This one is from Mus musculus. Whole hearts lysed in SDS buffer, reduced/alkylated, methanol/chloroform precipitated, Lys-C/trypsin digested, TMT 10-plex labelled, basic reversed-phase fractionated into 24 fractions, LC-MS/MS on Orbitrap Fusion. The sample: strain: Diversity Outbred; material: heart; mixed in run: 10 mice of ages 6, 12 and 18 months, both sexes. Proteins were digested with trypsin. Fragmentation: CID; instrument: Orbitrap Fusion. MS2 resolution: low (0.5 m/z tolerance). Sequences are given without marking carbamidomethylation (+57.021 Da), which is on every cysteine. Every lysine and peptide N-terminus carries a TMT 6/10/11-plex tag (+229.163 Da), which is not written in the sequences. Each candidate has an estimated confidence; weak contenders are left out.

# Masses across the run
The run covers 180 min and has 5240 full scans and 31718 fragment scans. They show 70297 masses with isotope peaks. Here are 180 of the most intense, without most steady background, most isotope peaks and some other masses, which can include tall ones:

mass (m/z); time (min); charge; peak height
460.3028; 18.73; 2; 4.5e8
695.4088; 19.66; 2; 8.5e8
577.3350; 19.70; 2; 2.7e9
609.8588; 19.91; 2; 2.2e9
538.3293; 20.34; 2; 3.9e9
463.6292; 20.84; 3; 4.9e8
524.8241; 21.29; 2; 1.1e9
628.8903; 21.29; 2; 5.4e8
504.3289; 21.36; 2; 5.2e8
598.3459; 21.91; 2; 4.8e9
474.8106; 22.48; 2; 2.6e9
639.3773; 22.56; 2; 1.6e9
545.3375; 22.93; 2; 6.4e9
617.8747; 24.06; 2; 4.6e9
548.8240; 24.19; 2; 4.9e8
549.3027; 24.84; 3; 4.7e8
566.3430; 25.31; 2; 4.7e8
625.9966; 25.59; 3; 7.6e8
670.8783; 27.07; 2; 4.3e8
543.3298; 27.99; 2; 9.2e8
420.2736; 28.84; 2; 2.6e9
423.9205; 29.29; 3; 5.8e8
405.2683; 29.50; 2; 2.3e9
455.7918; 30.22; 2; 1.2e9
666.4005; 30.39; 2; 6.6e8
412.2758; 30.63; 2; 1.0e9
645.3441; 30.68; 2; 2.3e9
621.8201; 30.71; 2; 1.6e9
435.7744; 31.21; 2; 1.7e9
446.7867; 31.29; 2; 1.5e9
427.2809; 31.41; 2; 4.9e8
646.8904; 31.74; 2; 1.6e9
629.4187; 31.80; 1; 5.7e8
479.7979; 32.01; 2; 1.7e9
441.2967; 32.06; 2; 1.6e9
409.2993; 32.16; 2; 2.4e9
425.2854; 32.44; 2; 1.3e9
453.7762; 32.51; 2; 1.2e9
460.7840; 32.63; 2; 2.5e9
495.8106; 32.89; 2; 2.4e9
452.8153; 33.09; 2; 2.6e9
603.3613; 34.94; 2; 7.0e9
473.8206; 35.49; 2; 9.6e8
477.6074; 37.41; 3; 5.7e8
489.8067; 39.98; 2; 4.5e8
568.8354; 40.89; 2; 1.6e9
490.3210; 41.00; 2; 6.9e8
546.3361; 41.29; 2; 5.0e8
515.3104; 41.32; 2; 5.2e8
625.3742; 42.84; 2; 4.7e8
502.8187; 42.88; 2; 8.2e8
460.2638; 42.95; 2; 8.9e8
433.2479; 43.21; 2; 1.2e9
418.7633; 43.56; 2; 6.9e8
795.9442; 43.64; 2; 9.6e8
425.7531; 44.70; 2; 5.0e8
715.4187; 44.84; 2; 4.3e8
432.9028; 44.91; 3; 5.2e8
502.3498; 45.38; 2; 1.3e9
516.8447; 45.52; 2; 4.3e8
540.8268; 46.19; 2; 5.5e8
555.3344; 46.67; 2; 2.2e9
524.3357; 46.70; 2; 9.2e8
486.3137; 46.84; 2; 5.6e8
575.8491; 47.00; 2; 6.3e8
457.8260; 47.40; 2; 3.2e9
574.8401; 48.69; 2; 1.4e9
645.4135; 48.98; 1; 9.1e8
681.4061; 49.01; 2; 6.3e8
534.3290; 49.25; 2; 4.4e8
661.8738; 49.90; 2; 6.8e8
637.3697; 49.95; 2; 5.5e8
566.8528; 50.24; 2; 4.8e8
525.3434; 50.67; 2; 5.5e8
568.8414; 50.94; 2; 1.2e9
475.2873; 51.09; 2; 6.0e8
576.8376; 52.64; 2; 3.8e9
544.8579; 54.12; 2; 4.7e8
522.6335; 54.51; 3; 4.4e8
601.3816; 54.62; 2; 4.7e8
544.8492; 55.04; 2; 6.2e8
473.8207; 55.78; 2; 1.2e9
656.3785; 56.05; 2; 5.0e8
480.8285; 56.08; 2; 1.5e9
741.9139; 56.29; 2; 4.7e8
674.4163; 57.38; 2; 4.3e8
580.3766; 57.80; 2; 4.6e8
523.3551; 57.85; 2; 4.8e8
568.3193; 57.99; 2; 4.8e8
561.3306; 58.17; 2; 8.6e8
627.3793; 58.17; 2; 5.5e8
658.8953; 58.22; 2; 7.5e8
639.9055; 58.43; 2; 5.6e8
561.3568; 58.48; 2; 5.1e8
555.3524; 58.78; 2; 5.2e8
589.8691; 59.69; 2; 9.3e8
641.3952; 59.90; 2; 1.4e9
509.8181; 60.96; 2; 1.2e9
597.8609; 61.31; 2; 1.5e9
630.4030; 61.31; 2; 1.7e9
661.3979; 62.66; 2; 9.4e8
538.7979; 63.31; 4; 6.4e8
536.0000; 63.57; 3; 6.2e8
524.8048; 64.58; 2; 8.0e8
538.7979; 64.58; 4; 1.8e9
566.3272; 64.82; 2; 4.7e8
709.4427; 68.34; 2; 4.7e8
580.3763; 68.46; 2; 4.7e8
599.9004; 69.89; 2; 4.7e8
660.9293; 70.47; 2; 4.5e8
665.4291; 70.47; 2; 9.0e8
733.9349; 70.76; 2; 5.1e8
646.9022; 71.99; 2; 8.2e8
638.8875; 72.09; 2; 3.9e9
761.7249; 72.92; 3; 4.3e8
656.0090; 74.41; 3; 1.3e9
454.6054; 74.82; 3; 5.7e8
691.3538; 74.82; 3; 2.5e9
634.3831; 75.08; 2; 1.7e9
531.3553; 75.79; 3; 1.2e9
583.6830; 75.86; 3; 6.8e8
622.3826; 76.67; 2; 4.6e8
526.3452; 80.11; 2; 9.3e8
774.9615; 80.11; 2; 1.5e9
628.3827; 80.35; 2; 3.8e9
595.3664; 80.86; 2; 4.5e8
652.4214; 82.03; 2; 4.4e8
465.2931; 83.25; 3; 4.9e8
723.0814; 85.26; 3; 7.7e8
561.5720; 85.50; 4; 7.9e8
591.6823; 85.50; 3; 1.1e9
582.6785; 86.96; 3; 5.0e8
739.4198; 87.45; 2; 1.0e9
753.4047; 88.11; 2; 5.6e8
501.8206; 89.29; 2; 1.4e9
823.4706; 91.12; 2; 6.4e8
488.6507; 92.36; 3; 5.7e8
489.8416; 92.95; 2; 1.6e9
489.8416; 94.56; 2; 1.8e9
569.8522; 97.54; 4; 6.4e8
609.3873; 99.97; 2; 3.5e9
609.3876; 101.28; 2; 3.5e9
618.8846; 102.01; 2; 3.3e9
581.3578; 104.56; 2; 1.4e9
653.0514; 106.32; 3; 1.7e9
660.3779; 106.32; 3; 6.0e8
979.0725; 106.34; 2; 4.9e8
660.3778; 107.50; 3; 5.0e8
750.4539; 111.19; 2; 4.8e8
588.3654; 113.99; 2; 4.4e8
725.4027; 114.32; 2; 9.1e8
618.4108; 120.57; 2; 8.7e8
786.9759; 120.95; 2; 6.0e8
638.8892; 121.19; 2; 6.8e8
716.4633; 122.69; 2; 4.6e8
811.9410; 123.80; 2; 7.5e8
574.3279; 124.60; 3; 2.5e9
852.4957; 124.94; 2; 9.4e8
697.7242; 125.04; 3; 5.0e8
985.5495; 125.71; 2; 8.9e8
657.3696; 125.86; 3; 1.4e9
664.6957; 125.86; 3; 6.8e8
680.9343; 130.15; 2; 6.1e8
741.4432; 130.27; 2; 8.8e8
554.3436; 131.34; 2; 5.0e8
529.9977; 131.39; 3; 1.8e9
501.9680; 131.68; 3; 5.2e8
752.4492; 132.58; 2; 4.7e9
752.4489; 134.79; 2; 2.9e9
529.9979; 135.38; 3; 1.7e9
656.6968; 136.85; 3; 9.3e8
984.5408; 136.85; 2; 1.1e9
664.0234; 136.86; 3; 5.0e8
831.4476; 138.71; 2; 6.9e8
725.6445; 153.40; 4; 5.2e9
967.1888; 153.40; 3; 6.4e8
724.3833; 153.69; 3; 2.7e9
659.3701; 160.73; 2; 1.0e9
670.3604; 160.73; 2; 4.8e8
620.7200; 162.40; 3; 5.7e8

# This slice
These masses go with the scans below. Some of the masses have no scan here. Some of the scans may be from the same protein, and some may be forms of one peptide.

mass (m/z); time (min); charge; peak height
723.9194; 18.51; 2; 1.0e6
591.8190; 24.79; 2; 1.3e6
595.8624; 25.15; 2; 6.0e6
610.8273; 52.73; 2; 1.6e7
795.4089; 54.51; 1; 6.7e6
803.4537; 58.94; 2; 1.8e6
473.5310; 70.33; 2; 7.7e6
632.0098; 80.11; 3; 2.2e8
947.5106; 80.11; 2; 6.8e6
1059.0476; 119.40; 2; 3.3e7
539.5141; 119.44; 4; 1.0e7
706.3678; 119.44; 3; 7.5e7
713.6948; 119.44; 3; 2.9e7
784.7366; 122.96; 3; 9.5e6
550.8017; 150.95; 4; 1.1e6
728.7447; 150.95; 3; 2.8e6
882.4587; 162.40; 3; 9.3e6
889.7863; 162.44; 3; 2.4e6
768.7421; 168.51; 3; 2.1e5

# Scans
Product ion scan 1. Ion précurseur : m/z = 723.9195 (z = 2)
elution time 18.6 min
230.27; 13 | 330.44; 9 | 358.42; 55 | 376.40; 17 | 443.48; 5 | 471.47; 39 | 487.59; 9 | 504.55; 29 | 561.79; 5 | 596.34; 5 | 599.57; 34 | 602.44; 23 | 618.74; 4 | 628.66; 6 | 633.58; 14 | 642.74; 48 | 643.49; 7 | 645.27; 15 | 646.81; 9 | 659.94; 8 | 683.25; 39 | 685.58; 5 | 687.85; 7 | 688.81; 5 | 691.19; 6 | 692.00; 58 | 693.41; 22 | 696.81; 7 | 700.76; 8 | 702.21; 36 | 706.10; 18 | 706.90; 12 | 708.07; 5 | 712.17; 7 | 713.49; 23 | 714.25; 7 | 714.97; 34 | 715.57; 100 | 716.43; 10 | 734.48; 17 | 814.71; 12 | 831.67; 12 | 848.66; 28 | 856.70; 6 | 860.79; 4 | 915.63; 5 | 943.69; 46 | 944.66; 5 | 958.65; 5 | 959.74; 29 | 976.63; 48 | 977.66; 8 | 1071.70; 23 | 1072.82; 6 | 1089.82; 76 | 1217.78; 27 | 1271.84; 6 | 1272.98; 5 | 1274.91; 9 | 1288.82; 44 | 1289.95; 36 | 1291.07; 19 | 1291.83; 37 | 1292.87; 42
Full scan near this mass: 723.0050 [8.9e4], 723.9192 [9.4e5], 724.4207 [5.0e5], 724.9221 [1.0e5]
Ion assignments: 330.44 = a1, 358.42 = b1, 376.40 = y1, 443.48 = a2, 471.47 = b2, 504.55 = y2, 599.57 = b3, 633.58 = y3, 685.58 = a4, 713.49 = b4, 714.97 = precursor-H2O²⁺, 734.48 = y4, 814.71 = b5, 831.67 = y5-NH3, 848.66 = y5, 915.63 = a6, 943.69 = b6, 944.66 = b6 M+1, 958.65 = y6-H2O, 959.74 = y6-NH3, 976.63 = y6, 977.66 = y6 M+1, 1071.70 = b7, 1089.82 = y7
Rank 1: QIQNTEQK (confidence 99%)
Protein: Cilia- and flagella-associated protein 36 (Cfap36, Q8C6E0)

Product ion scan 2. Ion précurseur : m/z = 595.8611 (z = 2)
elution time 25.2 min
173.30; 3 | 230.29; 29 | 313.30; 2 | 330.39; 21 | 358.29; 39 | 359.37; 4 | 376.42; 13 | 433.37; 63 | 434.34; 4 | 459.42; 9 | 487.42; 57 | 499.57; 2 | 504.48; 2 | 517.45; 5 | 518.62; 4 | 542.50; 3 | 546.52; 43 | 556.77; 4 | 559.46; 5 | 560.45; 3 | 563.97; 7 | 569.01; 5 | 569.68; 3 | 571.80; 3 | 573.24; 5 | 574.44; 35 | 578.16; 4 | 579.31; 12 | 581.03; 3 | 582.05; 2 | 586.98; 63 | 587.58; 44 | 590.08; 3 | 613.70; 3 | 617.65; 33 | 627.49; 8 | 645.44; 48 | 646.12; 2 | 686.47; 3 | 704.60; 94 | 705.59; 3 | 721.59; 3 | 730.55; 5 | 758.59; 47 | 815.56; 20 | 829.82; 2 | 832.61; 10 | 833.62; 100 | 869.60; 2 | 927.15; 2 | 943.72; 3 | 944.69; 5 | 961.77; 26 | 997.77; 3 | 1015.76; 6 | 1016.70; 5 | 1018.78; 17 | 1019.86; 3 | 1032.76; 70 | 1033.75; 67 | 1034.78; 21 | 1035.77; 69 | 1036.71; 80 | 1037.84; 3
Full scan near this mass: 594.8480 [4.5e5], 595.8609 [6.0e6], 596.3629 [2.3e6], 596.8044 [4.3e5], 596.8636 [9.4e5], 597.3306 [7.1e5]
Ion assignments: 330.39 = a1, 358.29 = b1, 376.42 = y1, 433.37 = y2, 434.34 = y2 M+1, 459.42 = a2, 487.42 = b2, 546.52 = y3, 574.44 = b3, 586.98 = precursor-H2O²⁺, 617.65 = y4, 627.49 = b4-H2O, 645.44 = b4, 686.47 = y5-H2O, 704.60 = y5, 705.59 = y5 M+1, 730.55 = a5, 758.59 = b5, 815.56 = b6, 833.62 = y6
Rank 1: QESALGK (confidence 99%)
Protein: A-kinase anchor protein 1, mitochondrial (Akap1, O08715)

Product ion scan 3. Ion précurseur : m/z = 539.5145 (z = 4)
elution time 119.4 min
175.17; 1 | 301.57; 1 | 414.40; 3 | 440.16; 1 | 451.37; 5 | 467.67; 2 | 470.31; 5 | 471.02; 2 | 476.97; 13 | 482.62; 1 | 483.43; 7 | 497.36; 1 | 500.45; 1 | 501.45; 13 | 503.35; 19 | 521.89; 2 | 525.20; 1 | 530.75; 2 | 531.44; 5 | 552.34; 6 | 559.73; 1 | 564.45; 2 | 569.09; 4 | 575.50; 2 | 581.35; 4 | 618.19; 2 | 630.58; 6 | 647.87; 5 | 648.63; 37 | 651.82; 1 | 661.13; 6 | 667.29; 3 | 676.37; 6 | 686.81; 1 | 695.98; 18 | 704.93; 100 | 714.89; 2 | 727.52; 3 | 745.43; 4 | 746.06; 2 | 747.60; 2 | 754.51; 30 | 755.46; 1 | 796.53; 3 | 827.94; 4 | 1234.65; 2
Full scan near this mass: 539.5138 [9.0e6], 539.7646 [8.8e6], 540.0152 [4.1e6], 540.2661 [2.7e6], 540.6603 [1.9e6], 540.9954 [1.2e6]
Ion assignments: 414.40 = b2, 451.37 = y3, 483.43 = b3-H2O, 501.45 = b3, 564.45 = y4, 630.58 = b4-H2O, 648.63 = b4, 676.37 = y11²⁺, 695.98 = y12-H2O²⁺, 704.93 = y12²⁺, 727.52 = y5, 745.43 = y13-H2O²⁺, 747.60 = b5, 754.51 = y13²⁺, 796.53 = b13²⁺, 827.94 = y14²⁺
Rank 1: AISFVGSNQAGEYIFER with a calcium ion in place of two protons (+37.947 Da) (unlocalised) (confidence 90%)
Protein: Methylmalonate-semialdehyde/malonate-semialdehyde dehydrogenase [acylating], mitochondrial (Aldh6a1, Q9EQ20)

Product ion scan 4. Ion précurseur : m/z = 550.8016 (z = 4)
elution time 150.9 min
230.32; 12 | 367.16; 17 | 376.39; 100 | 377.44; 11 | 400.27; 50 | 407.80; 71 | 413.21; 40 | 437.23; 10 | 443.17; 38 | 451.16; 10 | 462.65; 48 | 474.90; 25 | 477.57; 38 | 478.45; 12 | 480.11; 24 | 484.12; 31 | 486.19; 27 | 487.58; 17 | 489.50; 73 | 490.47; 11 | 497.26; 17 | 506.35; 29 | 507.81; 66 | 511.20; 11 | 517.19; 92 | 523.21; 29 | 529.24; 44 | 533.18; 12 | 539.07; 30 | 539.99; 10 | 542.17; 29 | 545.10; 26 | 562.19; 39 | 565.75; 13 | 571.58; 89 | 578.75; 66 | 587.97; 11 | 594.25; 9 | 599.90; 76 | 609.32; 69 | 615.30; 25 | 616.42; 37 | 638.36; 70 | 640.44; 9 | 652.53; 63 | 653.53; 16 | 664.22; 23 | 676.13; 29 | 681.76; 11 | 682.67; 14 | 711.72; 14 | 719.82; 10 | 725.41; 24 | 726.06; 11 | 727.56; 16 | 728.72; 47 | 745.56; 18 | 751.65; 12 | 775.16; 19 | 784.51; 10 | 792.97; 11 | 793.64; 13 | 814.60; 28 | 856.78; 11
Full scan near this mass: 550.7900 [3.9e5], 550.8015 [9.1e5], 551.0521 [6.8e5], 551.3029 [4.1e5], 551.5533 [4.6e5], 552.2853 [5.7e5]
Ion assignments: 376.39 = y1, 377.44 = y1 M+1, 400.27 = b2, 489.50 = y2, 490.47 = y2 M+1, 616.42 = b4, 652.53 = y3, 653.53 = y3 M+1, 664.22 = y9²⁺, 676.13 = b10²⁺, 725.41 = b11²⁺, 728.72 = y10²⁺, 745.56 = b5, 751.65 = y4, 775.16 = b12²⁺, 792.97 = y11²⁺, 856.78 = b13²⁺
Rank 1: VASEEEEVPLVVYLK + a calcium ion in place of two protons (+37.947 Da) (site open) (confidence 90%)
Protein: Synaptopodin (Synpo, Q8CC35)

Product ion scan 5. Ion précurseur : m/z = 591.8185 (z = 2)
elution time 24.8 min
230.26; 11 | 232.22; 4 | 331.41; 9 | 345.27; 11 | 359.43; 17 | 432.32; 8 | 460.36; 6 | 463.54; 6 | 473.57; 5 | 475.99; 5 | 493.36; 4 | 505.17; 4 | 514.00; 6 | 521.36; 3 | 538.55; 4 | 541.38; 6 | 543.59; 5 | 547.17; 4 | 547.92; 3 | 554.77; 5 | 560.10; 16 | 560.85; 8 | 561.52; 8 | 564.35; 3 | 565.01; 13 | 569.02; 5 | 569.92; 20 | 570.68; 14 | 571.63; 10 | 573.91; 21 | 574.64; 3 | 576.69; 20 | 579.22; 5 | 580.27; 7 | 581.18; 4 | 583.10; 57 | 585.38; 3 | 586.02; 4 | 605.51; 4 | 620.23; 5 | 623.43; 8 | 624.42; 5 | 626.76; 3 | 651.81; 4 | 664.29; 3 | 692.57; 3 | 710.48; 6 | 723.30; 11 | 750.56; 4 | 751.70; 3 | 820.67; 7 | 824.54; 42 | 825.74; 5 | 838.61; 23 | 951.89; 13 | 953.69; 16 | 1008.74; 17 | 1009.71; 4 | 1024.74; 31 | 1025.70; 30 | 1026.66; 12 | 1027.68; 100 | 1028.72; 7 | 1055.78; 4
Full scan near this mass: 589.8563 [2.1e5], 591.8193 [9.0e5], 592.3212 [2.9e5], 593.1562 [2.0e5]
Ion assignments: 232.22 = y2, 331.41 = a1, 345.27 = y3, 359.43 = b1, 432.32 = a2, 460.36 = b2, 583.10 = precursor-H2O²⁺, 605.51 = b3-H2O, 623.43 = b3, 692.57 = b4-H2O, 710.48 = b4, 723.30 = y6, 824.54 = y7, 838.61 = b5, 1008.74 = b7, 1009.71 = b7 M+1
Rank 1: ETYSQLGR (confidence 99%)
Protein: Myosin regulatory light chain 2, atrial isoform (Myl7, Q9QVP4)

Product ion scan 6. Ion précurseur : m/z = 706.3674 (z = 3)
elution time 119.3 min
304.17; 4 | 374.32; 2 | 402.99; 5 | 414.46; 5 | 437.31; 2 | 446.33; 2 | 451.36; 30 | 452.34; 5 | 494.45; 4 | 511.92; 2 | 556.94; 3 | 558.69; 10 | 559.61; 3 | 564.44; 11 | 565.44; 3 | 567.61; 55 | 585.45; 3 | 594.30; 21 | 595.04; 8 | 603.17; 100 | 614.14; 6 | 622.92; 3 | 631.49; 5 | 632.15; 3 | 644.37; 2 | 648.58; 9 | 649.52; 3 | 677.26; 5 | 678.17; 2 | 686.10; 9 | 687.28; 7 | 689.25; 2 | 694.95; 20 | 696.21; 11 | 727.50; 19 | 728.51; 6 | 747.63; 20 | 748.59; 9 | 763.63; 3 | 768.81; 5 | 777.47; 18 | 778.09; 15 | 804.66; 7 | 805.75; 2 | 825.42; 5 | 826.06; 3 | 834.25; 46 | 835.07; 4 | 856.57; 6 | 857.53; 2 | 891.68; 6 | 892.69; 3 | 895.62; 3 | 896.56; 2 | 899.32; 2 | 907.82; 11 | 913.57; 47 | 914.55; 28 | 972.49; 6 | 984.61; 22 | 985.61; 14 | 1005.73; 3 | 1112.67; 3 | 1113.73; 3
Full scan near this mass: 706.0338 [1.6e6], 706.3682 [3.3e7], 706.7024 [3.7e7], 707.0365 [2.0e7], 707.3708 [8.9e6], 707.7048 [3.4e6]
Relative to scan 3, this peptide measures about 37.95 Da lighter. The peaks in common include scan 3's b2, b5, y3, y4 and y5. Shifted by that mass, divided by the ion's charge: scan 3's b13²⁺ to 777.47, y12²⁺ to 686.10.
Ion assignments: 414.46 = b2, 451.36 = y3, 452.34 = y3 M+1, 556.94 = y9²⁺, 558.69 = b9-H2O²⁺, 564.44 = y4, 565.44 = y4 M+1, 567.61 = b9²⁺, 603.17 = b10²⁺, 614.14 = y10²⁺, 648.58 = b4 or y11-H2O²⁺, 686.10 = y12²⁺, 696.21 = b12²⁺, 727.50 = y5, 728.51 = y5 M+1, 747.63 = b5, 748.59 = b5 M+1, 777.47 = b13²⁺, 804.66 = b6, 805.75 = b6 M+1, 834.25 = b14²⁺, 856.57 = y6, 857.53 = y6 M+1, 891.68 = b7, 892.69 = b7 M+1, 895.62 = y7-H2O, 907.82 = b15²⁺, 913.57 = y7, 914.55 = y7 M+1, 984.61 = y8, 985.61 = y8 M+1, 1005.73 = b8, 1112.67 = y9
Rank 1: AISFVGSNQAGEYIFER (confidence 99%)
Protein: Methylmalonate-semialdehyde/malonate-semialdehyde dehydrogenase [acylating], mitochondrial (Aldh6a1, Q9EQ20)

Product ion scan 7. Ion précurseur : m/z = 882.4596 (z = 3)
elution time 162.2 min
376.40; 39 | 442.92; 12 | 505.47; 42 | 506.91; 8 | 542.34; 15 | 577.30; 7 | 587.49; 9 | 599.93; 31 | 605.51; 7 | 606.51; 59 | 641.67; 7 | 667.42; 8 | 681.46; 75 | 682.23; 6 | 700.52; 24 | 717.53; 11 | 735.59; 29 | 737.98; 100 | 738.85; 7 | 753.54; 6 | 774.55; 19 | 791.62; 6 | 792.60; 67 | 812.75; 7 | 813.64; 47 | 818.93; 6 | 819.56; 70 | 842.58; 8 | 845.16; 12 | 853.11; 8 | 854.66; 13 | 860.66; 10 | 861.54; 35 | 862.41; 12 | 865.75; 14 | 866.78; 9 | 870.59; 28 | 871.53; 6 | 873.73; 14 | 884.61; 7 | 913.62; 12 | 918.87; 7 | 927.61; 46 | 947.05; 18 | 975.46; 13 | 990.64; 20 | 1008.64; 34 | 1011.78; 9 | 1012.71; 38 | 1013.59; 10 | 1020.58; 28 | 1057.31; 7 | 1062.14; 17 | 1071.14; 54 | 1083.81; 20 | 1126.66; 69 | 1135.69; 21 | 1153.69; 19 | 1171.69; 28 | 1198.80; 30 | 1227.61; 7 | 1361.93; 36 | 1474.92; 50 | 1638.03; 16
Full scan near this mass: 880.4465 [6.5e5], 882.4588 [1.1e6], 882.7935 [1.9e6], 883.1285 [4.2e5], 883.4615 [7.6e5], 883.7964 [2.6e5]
Ion assignments: 376.40 = y1, 442.92 = b6²⁺, 505.47 = y2, 506.91 = b7²⁺, 587.49 = b3, 599.93 = b9²⁺, 606.51 = y3, 681.46 = b10²⁺, 700.52 = b4, 717.53 = y4-H2O, 735.59 = y4, 737.98 = b11²⁺, 774.55 = y5-H2O, 792.60 = y5, 813.64 = b5, 819.56 = b12²⁺, 861.54 = y6-H2O, 862.41 = y6-H2O M+1, 884.61 = b6, 927.61 = b14²⁺, 947.05 = b15-H2O²⁺, 990.64 = y7-H2O, 1008.64 = y7, 1011.78 = b16-H2O²⁺, 1012.71 = b7, 1013.59 = b7 M+1, 1020.58 = b16²⁺, 1062.14 = b17-H2O²⁺, 1071.14 = b17²⁺, 1083.81 = b8, 1126.66 = b18-H2O²⁺, 1135.69 = b18²⁺, 1153.69 = y8-H2O, 1171.69 = y8, 1198.80 = b9, 1361.93 = b10, 1474.92 = b11, 1638.03 = b12
Rank 1: VEEILAQADYLYESGETEK (confidence 99%)
Protein: Regulator of microtubule dynamics protein 1 (Rmdn1, Q9DCV4)

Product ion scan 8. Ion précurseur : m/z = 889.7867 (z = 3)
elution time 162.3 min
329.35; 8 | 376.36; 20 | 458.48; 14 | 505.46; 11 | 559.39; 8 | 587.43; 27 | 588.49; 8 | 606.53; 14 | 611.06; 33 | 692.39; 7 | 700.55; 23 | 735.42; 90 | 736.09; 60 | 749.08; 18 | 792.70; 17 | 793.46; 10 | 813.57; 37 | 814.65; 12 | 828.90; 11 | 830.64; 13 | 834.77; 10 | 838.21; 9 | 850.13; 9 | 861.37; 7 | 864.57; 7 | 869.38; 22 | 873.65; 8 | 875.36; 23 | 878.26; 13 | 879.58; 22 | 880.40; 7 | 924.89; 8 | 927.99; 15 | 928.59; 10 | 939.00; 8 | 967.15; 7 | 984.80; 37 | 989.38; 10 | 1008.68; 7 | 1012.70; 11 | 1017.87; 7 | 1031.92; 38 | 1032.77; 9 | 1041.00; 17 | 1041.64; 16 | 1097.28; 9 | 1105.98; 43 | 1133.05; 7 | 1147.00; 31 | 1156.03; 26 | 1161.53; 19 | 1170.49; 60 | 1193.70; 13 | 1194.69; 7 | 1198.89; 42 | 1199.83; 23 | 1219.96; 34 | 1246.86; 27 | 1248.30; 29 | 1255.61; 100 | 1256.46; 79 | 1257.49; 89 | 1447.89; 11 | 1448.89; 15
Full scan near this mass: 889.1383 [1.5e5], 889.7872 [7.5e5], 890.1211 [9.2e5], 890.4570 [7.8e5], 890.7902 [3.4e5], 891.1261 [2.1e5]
Relative to scan 7, the neutral mass is about 21.98 Da heavier. Recurring here: that scan's b4, b5, b7, y1, y2, y3, y4 and y7. Moved by the same mass, divided by the ion's charge: that scan's b9²⁺ to 611.06, b10²⁺ to 692.39, b11²⁺ to 749.08, b12²⁺ to 830.64, b16²⁺ to 1031.92.
Ion assignments: 329.35 = b1, 376.36 = y1, 458.48 = b2, 505.46 = y2, 559.39 = a3, 587.43 = b3, 588.49 = b3 M+1, 606.53 = y3, 611.06 = b9²⁺, 692.39 = b10²⁺, 700.55 = b4, 735.42 = y4, 749.08 = b11²⁺, 813.57 = b5, 814.65 = b5 M+1, 830.64 = b12²⁺, 879.58 = y6, 880.40 = y6 M+1, 927.99 = y14²⁺, 967.15 = b15²⁺, 984.80 = y15²⁺, 1008.68 = y7, 1012.70 = b7, 1031.92 = b16²⁺, 1041.00 = y16²⁺, 1105.98 = y17²⁺, 1147.00 = b18²⁺, 1170.49 = y18²⁺, 1447.89 = y10
Rank 1: VEEILAQADYLYESGETEK plus a sodium ion in place of a proton (+21.982 Da), site not determined (confidence 90%)
Protein: Regulator of microtubule dynamics protein 1 (Rmdn1, Q9DCV4)

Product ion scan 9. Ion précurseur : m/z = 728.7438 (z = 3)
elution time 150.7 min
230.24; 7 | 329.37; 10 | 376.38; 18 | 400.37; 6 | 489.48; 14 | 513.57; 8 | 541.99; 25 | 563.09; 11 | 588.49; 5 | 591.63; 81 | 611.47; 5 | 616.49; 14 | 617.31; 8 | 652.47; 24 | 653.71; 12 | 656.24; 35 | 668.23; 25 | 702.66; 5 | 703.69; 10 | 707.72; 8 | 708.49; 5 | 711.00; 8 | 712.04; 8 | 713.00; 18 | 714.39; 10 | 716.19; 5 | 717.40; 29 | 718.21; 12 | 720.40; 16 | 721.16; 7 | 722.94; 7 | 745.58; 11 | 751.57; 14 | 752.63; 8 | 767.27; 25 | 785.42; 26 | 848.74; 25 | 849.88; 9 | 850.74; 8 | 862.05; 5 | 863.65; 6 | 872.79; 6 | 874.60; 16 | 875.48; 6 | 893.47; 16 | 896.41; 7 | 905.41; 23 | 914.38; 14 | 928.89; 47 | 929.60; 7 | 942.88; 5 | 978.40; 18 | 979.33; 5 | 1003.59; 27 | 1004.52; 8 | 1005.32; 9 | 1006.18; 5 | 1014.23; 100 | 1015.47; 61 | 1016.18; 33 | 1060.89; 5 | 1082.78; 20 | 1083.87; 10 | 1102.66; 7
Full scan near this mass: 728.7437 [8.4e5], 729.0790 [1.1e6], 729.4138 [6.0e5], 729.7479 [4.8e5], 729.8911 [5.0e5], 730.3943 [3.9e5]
Ion assignments: no assignments
Rank 1: not identified

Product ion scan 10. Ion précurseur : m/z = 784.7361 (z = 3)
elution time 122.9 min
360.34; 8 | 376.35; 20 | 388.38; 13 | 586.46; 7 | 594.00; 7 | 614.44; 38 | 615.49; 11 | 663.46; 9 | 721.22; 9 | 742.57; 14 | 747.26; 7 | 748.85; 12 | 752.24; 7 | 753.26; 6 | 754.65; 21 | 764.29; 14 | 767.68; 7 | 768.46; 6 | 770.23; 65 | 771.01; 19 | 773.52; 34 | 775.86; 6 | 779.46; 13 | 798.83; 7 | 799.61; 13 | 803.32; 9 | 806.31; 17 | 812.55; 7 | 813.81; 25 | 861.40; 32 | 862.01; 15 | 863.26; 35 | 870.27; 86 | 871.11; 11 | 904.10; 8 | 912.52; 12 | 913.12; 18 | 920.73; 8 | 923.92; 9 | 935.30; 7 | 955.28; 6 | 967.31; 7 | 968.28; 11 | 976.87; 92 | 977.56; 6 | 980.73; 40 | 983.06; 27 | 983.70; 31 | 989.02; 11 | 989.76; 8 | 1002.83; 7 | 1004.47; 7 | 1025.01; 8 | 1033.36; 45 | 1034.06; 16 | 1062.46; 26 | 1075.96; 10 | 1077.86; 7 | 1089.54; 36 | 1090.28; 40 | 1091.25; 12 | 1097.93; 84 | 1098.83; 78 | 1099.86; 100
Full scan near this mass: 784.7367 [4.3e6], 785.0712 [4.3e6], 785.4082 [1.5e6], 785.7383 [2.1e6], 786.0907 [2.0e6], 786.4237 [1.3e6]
Ion assignments: no assignments
Rank 1: none found

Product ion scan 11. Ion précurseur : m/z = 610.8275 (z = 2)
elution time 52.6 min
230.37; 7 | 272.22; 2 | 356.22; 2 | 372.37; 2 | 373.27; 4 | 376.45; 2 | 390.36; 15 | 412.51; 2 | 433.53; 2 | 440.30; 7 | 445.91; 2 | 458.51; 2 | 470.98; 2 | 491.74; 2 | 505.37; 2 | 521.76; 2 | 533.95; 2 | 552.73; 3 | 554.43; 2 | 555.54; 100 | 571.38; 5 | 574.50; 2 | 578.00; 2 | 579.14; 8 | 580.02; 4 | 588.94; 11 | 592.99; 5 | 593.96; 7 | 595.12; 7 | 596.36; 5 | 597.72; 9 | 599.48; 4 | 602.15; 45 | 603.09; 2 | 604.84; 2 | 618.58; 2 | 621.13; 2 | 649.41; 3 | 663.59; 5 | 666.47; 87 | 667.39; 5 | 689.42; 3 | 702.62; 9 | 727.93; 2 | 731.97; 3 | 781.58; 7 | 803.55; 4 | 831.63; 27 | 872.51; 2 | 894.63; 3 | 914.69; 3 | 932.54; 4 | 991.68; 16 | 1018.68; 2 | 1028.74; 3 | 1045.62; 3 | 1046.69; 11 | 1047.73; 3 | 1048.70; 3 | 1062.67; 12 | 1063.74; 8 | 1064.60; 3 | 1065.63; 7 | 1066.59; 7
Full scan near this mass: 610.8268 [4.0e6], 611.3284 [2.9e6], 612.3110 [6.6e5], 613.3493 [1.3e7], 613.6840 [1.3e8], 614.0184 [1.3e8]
Ion assignments: 272.22 = y2-NH3, 373.27 = y3-NH3, 390.36 = y3, 555.54 = b3, 602.15 = precursor-H2O²⁺, 649.41 = y5-NH3, 666.47 = y5, 667.39 = y5 M+1, 702.62 = b4, 781.58 = y6, 831.63 = b5, 894.63 = y7, 914.69 = b6-H2O, 932.54 = b6, 1028.74 = b7-H2O, 1046.69 = b7, 1047.73 = b7 M+1
Rank 1: PIDFETNR (confidence 99%)
Protein: Cadherin-2 (Cdh2, P15116)

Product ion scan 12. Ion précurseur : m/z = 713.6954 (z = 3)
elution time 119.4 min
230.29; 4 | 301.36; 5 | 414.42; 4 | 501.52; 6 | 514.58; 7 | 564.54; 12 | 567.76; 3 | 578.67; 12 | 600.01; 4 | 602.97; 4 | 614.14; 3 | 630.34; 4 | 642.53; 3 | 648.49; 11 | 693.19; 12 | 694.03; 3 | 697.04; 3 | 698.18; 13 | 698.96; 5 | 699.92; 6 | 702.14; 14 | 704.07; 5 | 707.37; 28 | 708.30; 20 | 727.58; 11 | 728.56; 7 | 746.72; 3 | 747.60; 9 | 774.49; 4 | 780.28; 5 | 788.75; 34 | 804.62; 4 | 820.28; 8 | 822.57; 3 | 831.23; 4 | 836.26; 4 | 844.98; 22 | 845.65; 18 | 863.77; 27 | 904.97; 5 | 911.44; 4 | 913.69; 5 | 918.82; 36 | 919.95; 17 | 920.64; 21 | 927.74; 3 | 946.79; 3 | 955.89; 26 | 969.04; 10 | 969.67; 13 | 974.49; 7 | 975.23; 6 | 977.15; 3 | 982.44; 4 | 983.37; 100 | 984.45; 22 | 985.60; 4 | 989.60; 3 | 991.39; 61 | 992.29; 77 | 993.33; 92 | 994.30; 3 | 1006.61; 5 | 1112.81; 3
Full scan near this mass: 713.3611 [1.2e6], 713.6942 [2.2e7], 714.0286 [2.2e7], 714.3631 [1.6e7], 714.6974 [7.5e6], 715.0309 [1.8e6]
Ion assignments: no assignments
Rank 1: unassigned

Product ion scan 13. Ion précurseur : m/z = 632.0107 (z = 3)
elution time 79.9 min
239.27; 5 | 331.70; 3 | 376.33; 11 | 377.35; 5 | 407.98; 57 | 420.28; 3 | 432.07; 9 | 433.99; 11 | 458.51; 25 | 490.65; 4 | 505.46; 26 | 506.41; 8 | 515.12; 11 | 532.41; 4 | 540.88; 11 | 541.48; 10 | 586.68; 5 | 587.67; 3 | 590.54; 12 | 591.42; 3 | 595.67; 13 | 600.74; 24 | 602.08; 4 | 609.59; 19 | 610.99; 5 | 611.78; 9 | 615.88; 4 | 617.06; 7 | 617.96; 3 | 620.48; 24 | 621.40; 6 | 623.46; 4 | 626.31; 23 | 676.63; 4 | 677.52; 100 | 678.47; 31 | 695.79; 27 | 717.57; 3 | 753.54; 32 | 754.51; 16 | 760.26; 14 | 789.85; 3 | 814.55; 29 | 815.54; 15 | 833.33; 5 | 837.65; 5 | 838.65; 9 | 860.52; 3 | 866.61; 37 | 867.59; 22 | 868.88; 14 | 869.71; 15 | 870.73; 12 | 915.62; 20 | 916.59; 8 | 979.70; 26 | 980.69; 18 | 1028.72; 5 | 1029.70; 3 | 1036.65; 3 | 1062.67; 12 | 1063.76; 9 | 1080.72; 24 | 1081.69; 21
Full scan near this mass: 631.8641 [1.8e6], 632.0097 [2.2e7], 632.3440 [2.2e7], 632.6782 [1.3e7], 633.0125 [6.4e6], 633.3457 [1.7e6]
Ion assignments: 376.33 = y1, 407.98 = y5²⁺, 433.99 = b5²⁺, 458.51 = y6²⁺, 490.65 = b6²⁺, 505.46 = y2, 506.41 = y2 M+1, 515.12 = y7²⁺, 540.88 = b7²⁺, 590.54 = b3, 591.42 = b3 M+1, 609.59 = b8²⁺, 620.48 = y3, 621.40 = y3 M+1, 626.31 = precursor-H2O³⁺, 677.52 = y4, 678.47 = y4 M+1, 695.79 = b10²⁺, 753.54 = b4, 754.51 = b4 M+1, 760.26 = b11²⁺, 814.55 = y5, 815.54 = y5 M+1, 866.61 = b5, 867.59 = b5 M+1, 915.62 = y6, 916.59 = y6 M+1, 979.70 = b6, 980.69 = b6 M+1, 1028.72 = y7, 1029.70 = y7 M+1, 1062.67 = b7-H2O, 1063.76 = b7-H2O M+1, 1080.72 = b7
Rank 1: SLCYIITHGDEK (confidence 99%)
Protein: Myosin regulatory light chain 2, atrial isoform (Myl7, Q9QVP4)

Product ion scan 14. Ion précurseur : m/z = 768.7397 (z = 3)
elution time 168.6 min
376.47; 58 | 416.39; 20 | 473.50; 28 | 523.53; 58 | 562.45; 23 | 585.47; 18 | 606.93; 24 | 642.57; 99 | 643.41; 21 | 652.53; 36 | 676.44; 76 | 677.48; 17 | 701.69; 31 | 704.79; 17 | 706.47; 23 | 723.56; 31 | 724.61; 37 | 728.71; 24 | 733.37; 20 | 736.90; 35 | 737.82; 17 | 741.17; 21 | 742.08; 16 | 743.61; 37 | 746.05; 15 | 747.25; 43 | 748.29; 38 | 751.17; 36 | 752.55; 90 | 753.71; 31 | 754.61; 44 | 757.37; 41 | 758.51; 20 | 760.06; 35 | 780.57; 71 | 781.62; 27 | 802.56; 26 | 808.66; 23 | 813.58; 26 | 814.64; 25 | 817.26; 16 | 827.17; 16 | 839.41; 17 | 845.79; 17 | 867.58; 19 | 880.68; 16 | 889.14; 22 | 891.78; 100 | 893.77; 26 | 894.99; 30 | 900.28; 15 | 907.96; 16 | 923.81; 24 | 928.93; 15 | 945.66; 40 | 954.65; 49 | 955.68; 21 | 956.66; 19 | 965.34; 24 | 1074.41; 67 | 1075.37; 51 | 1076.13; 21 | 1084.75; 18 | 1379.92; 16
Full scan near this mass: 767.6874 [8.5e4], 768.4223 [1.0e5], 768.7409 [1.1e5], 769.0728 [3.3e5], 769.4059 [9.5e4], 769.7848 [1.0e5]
Ion assignments: 376.47 = y1, 523.53 = y2, 562.45 = a3, 606.93 = b8²⁺, 642.57 = b9²⁺, 652.53 = y3, 706.47 = b10²⁺, 780.57 = y4, 781.62 = y4 M+1, 808.66 = b5, 827.17 = b12²⁺, 891.78 = b13²⁺, 893.77 = y5, 965.34 = b14²⁺, 1084.75 = b7
Rank 1: NVFSMFEQAQIQEFK (confidence 99%)
Protein: Myosin regulatory light chain 2, atrial isoform (Myl7, Q9QVP4)

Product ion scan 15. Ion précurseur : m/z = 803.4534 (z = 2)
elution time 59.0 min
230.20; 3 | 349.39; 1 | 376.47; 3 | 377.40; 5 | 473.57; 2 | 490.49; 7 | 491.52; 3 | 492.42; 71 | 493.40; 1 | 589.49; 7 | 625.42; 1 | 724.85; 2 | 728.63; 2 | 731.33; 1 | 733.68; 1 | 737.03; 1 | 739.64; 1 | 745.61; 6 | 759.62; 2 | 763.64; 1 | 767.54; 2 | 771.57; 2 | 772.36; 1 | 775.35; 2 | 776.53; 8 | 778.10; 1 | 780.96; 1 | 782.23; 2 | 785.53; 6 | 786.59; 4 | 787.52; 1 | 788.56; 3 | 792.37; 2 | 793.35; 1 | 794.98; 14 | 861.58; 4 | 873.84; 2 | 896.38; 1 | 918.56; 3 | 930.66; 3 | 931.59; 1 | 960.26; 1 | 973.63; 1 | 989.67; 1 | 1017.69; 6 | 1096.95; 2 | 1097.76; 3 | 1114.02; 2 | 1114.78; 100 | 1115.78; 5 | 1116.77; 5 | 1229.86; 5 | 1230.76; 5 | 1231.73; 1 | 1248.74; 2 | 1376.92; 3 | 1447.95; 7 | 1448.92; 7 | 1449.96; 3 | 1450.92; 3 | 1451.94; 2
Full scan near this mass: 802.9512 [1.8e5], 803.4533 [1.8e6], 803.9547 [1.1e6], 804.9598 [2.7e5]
Ion assignments: 376.47 = y1, 377.40 = b1, 490.49 = y2, 491.52 = y2 M+1, 492.42 = b2, 493.40 = b2 M+1, 745.61 = y5, 861.58 = b6, 918.56 = b7, 930.66 = y7, 931.59 = y7 M+1, 1097.76 = y9-NH3, 1114.78 = y9, 1115.78 = y9 M+1, 1116.77 = b9, 1229.86 = y10, 1230.76 = b10, 1231.73 = b10 M+1
Rank 1: FDPSGQGVVNK (confidence 99%)
Protein: Myosin regulatory light chain 2, atrial isoform (Myl7, Q9QVP4)

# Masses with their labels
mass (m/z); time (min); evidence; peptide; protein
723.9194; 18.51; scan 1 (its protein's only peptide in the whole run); QIQNTEQK; Cfap36 (rests on one peptide)
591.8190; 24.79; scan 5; ETYSQLGR; Myl7
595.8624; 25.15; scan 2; QESALGK; Akap1
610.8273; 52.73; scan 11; PIDFETNR; Cdh2
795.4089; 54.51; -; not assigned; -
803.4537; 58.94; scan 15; FDPSGQGVVNK; Myl7
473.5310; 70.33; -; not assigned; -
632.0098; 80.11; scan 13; SLCYIITHGDEK; Myl7
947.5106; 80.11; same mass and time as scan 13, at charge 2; SLCYIITHGDEK; Myl7
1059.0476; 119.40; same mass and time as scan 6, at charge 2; AISFVGSNQAGEYIFER; Aldh6a1
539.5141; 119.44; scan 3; AISFVGSNQAGEYIFER with a calcium ion in place of two protons (+37.947 Da); the site is not settled; Aldh6a1
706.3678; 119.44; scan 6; AISFVGSNQAGEYIFER; Aldh6a1
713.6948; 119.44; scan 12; not assigned; -
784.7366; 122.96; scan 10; not assigned; -
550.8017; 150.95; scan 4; VASEEEEVPLVVYLK and a calcium ion in place of two protons (+37.947 Da), position not fixed by the fragments; Synpo
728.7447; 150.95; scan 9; not assigned; -
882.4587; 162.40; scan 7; VEEILAQADYLYESGETEK; Rmdn1
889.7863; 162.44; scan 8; VEEILAQADYLYESGETEK with a sodium ion in place of a proton (+21.982 Da) (unlocalised); Rmdn1
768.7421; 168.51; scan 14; NVFSMFEQAQIQEFK; Myl7

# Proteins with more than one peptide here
- Scans 5, 13, 14 and 15: 4 peptides of Myosin regulatory light chain 2, atrial isoform (Myl7, Q9QVP4). These scans cover residues 24-38, 59-66, 114-124 and 162-173 of its 175 residues.